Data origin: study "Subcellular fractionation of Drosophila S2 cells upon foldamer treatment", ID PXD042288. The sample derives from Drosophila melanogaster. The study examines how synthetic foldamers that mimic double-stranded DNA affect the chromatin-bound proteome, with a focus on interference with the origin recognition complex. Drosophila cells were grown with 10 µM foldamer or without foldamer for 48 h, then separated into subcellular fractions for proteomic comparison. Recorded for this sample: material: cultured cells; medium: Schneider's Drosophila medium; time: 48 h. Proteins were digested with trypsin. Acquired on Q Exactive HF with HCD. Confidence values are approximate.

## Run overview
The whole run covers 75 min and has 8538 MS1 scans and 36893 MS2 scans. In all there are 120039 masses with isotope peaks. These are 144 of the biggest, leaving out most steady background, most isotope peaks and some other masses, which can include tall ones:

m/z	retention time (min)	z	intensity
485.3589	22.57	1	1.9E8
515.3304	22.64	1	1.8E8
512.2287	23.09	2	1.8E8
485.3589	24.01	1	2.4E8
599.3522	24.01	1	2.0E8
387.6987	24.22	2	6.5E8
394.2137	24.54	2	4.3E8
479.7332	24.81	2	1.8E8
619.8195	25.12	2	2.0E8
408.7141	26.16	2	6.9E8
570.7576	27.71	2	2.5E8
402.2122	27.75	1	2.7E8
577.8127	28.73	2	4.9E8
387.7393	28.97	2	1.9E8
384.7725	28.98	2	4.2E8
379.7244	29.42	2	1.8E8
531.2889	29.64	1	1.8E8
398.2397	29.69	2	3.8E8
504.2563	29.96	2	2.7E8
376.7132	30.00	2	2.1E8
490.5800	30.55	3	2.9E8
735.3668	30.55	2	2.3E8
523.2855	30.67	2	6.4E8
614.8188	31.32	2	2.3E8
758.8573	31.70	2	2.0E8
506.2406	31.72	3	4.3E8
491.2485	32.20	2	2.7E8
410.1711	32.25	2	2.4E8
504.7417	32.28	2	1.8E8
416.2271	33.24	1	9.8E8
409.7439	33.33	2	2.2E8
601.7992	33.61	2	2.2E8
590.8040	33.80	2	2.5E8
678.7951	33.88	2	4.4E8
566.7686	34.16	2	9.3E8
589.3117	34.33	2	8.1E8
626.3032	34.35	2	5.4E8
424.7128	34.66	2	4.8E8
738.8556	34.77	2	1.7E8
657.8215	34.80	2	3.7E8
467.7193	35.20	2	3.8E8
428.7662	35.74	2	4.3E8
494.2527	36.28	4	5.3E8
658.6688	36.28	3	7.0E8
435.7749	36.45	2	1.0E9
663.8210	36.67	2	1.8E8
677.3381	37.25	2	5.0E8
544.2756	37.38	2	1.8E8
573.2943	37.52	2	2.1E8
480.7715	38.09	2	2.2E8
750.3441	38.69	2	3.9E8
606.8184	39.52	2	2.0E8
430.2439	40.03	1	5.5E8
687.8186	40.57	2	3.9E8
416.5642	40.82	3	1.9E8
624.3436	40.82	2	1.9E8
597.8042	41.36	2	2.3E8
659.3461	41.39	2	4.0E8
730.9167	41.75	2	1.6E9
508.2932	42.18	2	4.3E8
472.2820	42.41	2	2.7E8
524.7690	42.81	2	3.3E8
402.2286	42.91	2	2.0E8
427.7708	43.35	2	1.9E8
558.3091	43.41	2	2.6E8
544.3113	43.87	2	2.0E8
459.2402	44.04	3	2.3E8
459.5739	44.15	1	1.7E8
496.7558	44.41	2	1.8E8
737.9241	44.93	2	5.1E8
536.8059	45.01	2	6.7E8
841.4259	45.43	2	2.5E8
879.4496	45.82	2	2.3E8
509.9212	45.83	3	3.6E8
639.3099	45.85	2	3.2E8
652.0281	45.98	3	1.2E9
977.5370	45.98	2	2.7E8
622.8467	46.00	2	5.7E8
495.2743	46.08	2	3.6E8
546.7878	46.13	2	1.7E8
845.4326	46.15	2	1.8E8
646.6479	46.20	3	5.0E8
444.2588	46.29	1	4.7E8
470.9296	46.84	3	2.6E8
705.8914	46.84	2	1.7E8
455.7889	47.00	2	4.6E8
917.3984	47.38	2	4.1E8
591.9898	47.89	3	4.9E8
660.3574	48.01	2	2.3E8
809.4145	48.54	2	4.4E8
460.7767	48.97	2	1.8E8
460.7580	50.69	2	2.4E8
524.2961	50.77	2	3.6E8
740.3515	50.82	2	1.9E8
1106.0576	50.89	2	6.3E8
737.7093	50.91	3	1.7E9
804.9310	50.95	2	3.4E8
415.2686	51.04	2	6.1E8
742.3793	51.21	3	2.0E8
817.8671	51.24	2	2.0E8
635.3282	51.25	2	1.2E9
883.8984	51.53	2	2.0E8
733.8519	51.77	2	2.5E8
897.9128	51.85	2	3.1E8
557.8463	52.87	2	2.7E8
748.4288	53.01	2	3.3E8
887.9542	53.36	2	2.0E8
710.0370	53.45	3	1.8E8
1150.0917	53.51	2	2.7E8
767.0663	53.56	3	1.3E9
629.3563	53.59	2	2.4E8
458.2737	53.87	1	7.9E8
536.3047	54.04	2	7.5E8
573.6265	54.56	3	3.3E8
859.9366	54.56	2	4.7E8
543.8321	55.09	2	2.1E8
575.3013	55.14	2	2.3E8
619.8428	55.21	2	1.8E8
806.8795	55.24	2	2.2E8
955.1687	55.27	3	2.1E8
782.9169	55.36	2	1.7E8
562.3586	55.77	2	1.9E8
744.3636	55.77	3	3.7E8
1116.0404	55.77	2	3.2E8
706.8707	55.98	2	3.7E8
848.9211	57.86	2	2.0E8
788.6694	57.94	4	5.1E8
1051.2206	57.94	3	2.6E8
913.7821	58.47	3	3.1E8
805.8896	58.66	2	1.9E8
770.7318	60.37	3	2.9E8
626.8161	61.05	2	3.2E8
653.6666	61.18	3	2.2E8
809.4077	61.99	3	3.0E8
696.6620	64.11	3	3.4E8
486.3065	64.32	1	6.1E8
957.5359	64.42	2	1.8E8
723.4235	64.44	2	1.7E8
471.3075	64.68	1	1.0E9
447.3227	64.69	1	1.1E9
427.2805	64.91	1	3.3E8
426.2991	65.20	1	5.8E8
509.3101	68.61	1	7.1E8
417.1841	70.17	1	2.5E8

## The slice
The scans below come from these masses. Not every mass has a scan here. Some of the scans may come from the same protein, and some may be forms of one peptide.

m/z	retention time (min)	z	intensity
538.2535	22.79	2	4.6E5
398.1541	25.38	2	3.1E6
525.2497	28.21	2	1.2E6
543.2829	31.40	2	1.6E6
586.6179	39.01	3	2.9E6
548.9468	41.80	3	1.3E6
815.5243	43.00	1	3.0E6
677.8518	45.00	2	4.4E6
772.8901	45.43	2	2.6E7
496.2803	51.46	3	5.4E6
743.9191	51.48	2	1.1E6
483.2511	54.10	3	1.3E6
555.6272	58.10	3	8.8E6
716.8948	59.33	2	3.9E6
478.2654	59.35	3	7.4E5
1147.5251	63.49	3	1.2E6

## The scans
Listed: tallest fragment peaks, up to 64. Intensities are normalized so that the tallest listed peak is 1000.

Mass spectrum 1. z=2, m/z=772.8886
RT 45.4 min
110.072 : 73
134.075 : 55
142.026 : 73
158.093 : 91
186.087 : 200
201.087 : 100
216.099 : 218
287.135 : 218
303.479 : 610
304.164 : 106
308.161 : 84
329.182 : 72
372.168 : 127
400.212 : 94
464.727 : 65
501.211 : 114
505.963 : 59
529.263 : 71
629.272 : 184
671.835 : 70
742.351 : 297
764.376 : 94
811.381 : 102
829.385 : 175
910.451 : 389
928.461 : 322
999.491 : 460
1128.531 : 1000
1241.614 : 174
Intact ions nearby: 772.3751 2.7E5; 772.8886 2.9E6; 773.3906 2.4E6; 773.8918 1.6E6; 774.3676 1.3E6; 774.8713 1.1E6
Best candidate: GQTEREGEIQIER
Estimated confidence: low, 55%
Protein: HDC17116 (HDC17116, Q6IIT8), if the peptide is right
Ions assigned: 158.093 is a2, 186.087 is b2, 287.135 is b3, 304.164 is y2, 671.835 is y11-NH3^2+, 764.376 is precursor-NH3^2+, 1128.531 is b10, 1241.614 is b11

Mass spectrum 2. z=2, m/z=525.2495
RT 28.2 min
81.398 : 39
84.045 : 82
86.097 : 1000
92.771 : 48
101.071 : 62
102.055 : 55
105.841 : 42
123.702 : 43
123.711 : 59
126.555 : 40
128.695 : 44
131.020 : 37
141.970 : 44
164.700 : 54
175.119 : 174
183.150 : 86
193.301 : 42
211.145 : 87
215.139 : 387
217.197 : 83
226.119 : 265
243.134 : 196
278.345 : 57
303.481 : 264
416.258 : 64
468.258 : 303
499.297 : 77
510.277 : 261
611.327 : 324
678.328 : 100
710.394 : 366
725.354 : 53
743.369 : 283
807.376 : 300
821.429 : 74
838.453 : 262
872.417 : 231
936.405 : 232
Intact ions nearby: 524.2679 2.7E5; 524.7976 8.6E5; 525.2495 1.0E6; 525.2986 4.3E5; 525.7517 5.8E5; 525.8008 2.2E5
Best candidate: IEEDM[+15.9949]QLR
Estimated confidence: very high, 99%
Protein: Ceramide transfer protein (cert, Q9Y128)
Ions assigned: 84.045 is Imm-E-H2O, 86.097 is Imm-L/I, 101.071 is Imm-Q, 102.055 is Imm-E, 175.119 is y1, 215.139 is a2, 243.134 is b2, 416.258 is y3, 499.297 is y4-CH4SO, 678.328 is y5, 743.369 is y6-CH4SO, 807.376 is y6, 872.417 is y7-CH4SO, 936.405 is y7

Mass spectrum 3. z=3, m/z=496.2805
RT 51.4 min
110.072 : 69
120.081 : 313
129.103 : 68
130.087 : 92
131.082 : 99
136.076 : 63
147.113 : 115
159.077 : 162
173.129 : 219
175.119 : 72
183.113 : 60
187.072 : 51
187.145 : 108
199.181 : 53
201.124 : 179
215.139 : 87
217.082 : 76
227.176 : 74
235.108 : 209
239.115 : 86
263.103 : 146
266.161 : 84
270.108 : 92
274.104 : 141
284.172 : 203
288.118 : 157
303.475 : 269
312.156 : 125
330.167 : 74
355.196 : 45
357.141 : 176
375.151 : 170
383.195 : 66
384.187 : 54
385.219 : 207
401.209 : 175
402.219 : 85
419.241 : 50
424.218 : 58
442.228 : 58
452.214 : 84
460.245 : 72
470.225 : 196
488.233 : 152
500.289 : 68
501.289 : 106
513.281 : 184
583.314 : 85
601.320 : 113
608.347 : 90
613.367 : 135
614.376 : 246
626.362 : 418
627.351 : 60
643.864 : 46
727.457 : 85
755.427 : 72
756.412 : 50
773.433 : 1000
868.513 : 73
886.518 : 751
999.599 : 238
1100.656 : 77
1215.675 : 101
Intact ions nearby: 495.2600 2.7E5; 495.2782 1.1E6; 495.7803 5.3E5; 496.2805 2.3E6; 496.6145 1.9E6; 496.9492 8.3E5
Best candidate: ISADTLLFLQTHK
Estimated confidence: very high, 99%
Protein: Ceramide transfer protein (cert, Q9Y128)
Ions assigned: 110.072 is Imm-H, 120.081 is Imm-F, 129.103 is y1-H2O, 130.087 is y1-NH3, 131.082 is internal-SA-CO, 147.113 is y1, 159.077 is internal-SA, 173.129 is a2, 183.113 is b2-H2O, 187.072 is internal-AD, 187.145 is internal-TL-CO, 199.181 is internal-LL-CO, 201.124 is b2, 215.139 is internal-TL, 217.082 is internal-DT, 227.176 is internal-LL, 239.115 is internal-TH, 266.161 is y2-H2O, 270.108 is internal-ADT-H2O, 274.104 is internal-SAD, 284.172 is y2, 288.118 is internal-ADT, 312.156 is internal-DTL-H2O, 330.167 is internal-DTL, 375.151 is internal-SADT, 385.219 is y3, 470.225 is b5-H2O, 488.233 is b5, 513.281 is y4, 583.314 is b6-H2O, 601.320 is b6, 608.347 is y10^2+, 626.362 is y5, 643.864 is y11^2+, 755.427 is y6-H2O, 756.412 is y6-NH3, 773.433 is y6, 868.513 is y7-H2O, 886.518 is y7, 999.599 is y8, 1100.656 is y9, 1215.675 is y10

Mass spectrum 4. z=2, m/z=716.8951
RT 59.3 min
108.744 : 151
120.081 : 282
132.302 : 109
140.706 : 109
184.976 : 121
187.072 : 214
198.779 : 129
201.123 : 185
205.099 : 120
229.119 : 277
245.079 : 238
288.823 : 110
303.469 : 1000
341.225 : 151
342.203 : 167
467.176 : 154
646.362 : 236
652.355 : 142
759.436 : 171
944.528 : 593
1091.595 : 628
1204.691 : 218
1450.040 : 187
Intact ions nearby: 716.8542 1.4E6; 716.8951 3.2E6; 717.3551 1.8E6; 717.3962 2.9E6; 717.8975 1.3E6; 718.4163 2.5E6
Best candidate: DILFGQIETLQR
Estimated confidence: high, 90%
Protein: Ceramide transfer protein (cert, Q9Y128)
Ions assigned: 120.081 is Imm-F, 201.123 is a2, 205.099 is internal-FG, 229.119 is b2, 342.203 is b3, 646.362 is y5, 759.436 is y6, 944.528 is y8, 1091.595 is y9, 1204.691 is y10

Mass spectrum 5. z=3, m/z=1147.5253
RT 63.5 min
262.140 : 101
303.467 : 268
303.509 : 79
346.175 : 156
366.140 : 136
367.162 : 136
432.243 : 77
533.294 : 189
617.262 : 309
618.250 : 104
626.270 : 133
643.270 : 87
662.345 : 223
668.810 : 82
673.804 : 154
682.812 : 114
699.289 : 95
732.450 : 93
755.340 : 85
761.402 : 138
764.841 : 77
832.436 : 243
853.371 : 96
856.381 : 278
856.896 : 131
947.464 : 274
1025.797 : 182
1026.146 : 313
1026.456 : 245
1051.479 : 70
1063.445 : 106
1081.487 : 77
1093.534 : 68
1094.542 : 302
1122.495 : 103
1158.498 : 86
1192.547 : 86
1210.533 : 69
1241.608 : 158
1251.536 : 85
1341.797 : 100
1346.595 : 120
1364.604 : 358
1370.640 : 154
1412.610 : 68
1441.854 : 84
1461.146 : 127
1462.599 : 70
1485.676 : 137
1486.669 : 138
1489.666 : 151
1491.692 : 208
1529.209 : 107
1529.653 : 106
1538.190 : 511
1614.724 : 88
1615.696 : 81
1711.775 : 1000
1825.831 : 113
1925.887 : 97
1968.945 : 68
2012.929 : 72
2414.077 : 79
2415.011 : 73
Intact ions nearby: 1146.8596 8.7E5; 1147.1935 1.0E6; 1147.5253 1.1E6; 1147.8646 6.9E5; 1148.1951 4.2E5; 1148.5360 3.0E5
Best candidate: LSYPGPDFEEGPHSTLPEDEFFDAVETGLDK selected as M+2
Estimated confidence: very high, 99%
Protein: Ceramide transfer protein (cert, Q9Y128)
Ions assigned: 262.140 is y2, 346.175 is b3-H2O, 367.162 is internal-PGPD, 432.243 is y4, 533.294 is y5, 643.270 is internal-PGPDFE, 662.345 is y6, 761.402 is y7, 832.436 is y8, 856.381 is y15^2+, 947.464 is y9, 1025.797 is y28^3+, 1094.542 is y10, 1241.608 is y11, 1346.595 is y24-NH3^2+, 1370.640 is y12, 1412.610 is y25^2+, 1461.146 is y26^2+, 1485.676 is y13, 1486.669 is y13 M+1, 1489.666 is y27^2+, 1529.209 is y28-H2O^2+, 1529.653 is y28-NH3^2+, 1538.190 is y28^2+, 1614.724 is b15, 1711.775 is y15, 1925.887 is y17, 2012.929 is y18

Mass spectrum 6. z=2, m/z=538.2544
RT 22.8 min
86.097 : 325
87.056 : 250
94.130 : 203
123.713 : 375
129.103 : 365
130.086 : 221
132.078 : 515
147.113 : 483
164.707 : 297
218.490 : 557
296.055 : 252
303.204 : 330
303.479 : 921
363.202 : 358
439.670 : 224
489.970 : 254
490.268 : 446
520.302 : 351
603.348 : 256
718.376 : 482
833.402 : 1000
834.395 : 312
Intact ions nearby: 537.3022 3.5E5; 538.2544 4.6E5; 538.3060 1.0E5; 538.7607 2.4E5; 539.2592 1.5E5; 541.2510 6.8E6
Best candidate: NQDDLSQGAK
Estimated confidence: very high, 99%
Protein: N-alpha-acetyltransferase 40 (Naa40, Q9VAI4)
Ions assigned: 86.097 is Imm-L/I, 87.056 is a1, 129.103 is y1-H2O, 130.086 is y1-NH3, 147.113 is y1, 490.268 is y5, 603.348 is y6, 718.376 is y7, 833.402 is y8

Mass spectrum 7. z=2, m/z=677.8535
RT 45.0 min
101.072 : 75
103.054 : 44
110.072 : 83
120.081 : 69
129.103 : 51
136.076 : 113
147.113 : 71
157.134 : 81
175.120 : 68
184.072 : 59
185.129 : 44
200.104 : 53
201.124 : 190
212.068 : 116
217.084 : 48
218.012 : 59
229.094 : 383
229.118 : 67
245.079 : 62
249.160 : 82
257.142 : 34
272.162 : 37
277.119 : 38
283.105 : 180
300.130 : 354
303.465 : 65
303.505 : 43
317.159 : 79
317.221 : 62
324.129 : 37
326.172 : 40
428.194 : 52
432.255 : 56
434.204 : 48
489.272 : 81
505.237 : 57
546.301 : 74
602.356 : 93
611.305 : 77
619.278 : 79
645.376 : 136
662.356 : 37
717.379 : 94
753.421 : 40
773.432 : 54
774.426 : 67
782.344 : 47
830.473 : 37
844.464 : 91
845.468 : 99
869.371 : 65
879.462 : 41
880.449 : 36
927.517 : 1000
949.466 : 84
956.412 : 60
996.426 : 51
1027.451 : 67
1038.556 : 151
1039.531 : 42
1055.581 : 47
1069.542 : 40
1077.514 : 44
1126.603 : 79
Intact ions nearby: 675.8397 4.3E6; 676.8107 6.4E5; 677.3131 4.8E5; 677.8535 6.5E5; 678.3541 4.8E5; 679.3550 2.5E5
Best candidate: NNAQPLDLGDGLK
Estimated confidence: very high, 99%
Protein: Ceramide transfer protein (cert, Q9Y128)
Ions assigned: 101.072 is Imm-Q, 129.103 is y1-H2O, 147.113 is y1, 200.104 is internal-AQ, 201.124 is internal-LD-CO, 212.068 is b2-NH3, 229.094 is b2, 229.118 is internal-LD, 283.105 is b3-NH3, 300.130 is b3, 317.221 is y3, 326.172 is internal-PLD, 428.194 is b4, 432.255 is y4, 489.272 is y5, 602.356 is y6, 611.305 is internal-PLDLGD, 717.379 is y7, 830.473 is y8, 927.517 is y9, 1038.556 is y10-NH3, 1055.581 is y10, 1077.514 is b11-H2O, 1126.603 is y11

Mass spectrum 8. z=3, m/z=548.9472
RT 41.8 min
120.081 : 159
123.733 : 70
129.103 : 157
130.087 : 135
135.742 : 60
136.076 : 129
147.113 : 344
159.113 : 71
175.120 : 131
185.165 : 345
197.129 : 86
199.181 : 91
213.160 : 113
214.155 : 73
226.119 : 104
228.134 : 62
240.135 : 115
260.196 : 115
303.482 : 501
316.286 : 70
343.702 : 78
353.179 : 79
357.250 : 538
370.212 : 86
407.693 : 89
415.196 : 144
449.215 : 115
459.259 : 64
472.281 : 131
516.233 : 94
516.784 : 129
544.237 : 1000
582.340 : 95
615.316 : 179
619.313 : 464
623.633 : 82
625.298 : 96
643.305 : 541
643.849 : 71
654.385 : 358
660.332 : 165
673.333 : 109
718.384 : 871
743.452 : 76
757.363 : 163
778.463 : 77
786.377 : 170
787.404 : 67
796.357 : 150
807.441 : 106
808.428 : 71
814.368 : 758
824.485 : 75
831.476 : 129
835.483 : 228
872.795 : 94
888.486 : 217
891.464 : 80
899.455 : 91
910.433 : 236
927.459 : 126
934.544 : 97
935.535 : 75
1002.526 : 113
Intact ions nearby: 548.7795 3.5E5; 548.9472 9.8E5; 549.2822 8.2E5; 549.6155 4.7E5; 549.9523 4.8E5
Best candidate: REEEVNGLVM[+15.9949]DPLK
Estimated confidence: very high, 99%
Protein: Ceramide transfer protein (cert, Q9Y128)
Ions assigned: 129.103 is y1-H2O, 130.087 is y1-NH3, 147.113 is y1, 185.165 is internal-LV-CO, 213.160 is internal-LV, 260.196 is y2, 357.250 is y3, 407.693 is b7^2+, 415.196 is b3, 472.281 is y4, 544.237 is b4, 619.313 is y5, 625.298 is b5-H2O, 643.305 is b5, 654.385 is y6-CH4SO, 718.384 is y6, 786.377 is a7, 796.357 is b7-H2O, 814.368 is b7, 824.485 is y8-CH4SO, 831.476 is y7, 888.486 is y8, 899.455 is a8, 910.433 is b8-NH3, 927.459 is b8, 1002.526 is y9

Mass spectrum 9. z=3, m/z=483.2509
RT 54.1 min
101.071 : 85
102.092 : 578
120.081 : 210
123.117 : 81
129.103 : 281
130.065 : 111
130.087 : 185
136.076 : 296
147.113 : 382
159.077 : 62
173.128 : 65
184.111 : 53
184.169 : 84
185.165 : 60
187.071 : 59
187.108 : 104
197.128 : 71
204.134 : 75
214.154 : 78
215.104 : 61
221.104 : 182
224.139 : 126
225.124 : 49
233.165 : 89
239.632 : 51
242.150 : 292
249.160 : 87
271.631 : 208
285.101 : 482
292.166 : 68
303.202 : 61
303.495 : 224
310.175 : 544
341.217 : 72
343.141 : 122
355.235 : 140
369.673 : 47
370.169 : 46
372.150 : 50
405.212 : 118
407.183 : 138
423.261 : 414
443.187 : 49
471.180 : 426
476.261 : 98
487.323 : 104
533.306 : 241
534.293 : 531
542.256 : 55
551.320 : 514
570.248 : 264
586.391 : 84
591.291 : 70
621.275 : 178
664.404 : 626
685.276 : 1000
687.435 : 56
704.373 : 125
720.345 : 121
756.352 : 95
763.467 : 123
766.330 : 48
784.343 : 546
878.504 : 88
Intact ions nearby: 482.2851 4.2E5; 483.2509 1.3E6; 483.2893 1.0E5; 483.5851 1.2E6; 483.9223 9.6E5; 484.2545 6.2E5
Best candidate: M[+15.9949]HWVDVLQLYK
Estimated confidence: very high, 99%
Protein: Ceramide transfer protein (cert, Q9Y128)
Ions assigned: 101.071 is Imm-Q, 129.103 is y1-H2O, 130.087 is y1-NH3, 136.076 is Imm-Y, 147.113 is y1, 187.108 is internal-VD-CO, 214.154 is internal-LQ-CO, 215.104 is internal-VD, 221.104 is b2-CH4SO, 242.150 is internal-LQ, 285.101 is b2, 292.166 is y2-H2O, 310.175 is y2, 341.217 is internal-VLQ, 343.141 is b5^2+, 355.235 is internal-LQL, 405.212 is internal-QLY, 407.183 is b3-CH4SO, 423.261 is y3, 443.187 is a3, 471.180 is b3, 533.306 is y4-H2O, 534.293 is y4-NH3, 542.256 is a4, 551.320 is y4, 570.248 is b4, 621.275 is b5-CH4SO, 664.404 is y5, 685.276 is b5, 720.345 is b6-CH4SO, 756.352 is a6, 763.467 is y6, 766.330 is b6-H2O, 784.343 is b6, 878.504 is y7

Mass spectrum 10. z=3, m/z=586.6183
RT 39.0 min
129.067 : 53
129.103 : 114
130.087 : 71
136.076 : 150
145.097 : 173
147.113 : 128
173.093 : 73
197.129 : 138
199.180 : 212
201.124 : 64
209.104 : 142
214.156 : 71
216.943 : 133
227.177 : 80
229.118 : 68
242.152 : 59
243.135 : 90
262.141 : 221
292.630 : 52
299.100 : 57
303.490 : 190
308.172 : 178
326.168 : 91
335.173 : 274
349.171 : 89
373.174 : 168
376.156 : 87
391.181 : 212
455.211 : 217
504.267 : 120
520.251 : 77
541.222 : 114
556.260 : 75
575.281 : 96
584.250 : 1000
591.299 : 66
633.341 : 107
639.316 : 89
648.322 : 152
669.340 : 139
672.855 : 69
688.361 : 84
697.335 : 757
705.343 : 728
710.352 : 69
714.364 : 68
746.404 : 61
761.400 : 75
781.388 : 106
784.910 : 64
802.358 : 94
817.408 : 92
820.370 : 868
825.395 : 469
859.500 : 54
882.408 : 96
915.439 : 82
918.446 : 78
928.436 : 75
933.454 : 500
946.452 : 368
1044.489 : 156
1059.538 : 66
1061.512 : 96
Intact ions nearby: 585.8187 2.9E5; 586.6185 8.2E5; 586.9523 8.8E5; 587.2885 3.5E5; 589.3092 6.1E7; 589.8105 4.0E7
Best candidate: no reliable match
Several fragments fit a peptide of similar m/z: LLEELDQGQK, 2+, precursor 586.81. Ions: 147.113 is y1, 227.177 is b2, 575.281 is y5, 688.361 is y6, 817.408 is y7, 946.452 is y8, 1059.538 is y9

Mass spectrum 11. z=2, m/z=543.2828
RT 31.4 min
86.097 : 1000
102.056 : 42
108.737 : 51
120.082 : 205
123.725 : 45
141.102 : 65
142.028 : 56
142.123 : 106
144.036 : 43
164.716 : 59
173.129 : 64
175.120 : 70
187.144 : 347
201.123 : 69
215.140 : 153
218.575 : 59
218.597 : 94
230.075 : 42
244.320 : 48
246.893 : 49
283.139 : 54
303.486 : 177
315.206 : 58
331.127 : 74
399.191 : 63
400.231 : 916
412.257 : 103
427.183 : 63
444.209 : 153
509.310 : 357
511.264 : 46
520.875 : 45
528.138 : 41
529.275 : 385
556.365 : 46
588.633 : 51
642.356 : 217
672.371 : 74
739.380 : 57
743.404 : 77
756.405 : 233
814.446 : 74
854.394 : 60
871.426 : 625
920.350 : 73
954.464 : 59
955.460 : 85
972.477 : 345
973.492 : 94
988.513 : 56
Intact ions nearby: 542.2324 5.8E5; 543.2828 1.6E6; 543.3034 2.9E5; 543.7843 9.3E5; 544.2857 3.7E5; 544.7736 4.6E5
Best candidate: ITDNLEPGAR
Estimated confidence: very high, 99%
Protein: Ceramide transfer protein (cert, Q9Y128)
Ions assigned: 86.097 is Imm-L/I, 102.056 is Imm-E, 175.120 is y1, 187.144 is a2, 215.140 is b2, 331.127 is internal-TDN, 400.231 is y4, 427.183 is b4-NH3, 444.209 is b4, 511.264 is y5-H2O, 529.275 is y5, 642.356 is y6, 739.380 is y7-NH3, 756.405 is y7, 854.394 is y8-NH3, 871.426 is y8, 954.464 is y9-H2O, 955.460 is y9-NH3, 972.477 is y9

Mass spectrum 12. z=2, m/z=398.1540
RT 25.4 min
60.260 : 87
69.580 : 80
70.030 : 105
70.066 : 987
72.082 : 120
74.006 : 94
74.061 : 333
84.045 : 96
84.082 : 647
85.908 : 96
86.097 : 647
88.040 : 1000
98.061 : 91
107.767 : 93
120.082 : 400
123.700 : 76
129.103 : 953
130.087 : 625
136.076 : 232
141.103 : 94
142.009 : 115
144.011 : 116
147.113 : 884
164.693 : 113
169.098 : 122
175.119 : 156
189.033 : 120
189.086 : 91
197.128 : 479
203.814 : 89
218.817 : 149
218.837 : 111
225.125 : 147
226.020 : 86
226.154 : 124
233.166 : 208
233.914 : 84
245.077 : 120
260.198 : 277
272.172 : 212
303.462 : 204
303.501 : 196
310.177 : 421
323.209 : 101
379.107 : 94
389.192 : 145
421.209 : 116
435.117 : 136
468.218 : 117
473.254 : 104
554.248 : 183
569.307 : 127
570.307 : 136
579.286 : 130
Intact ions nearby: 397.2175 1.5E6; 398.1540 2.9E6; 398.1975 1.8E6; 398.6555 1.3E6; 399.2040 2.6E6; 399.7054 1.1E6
Best candidate: no peptide assigned

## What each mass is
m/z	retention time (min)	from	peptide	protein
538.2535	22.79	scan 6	NQDDLSQGAK	Naa40
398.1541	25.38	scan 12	unknown	-
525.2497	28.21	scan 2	IEEDM[+15.9949]QLR	cert
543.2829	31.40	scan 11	ITDNLEPGAR	cert
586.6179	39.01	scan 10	unknown	-
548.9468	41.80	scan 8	REEEVNGLVM[+15.9949]DPLK	cert
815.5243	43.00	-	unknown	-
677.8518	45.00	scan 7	NNAQPLDLGDGLK	cert
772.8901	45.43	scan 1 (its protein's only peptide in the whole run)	GQTEREGEIQIER (uncertain)	HDC17116 (Q6IIT8), if the peptide is right (rests on one peptide)
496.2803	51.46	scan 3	ISADTLLFLQTHK	cert
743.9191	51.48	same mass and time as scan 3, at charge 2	ISADTLLFLQTHK	cert
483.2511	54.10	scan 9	M[+15.9949]HWVDVLQLYK	cert
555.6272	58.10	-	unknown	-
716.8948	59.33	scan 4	DILFGQIETLQR	cert
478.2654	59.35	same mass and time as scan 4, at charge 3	DILFGQIETLQR	cert
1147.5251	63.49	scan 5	LSYPGPDFEEGPHSTLPEDEFFDAVETGLDK selected as M+2	cert

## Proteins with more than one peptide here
- Scans 2, 3, 4, 5, 7, 8, 9 and 11: 8 peptides of Ceramide transfer protein (cert, Q9Y128). These scans cover residues 123-133, 185-196, 207-219, 286-324, 406-419, 458-470 and 489-498 of its 601 residues.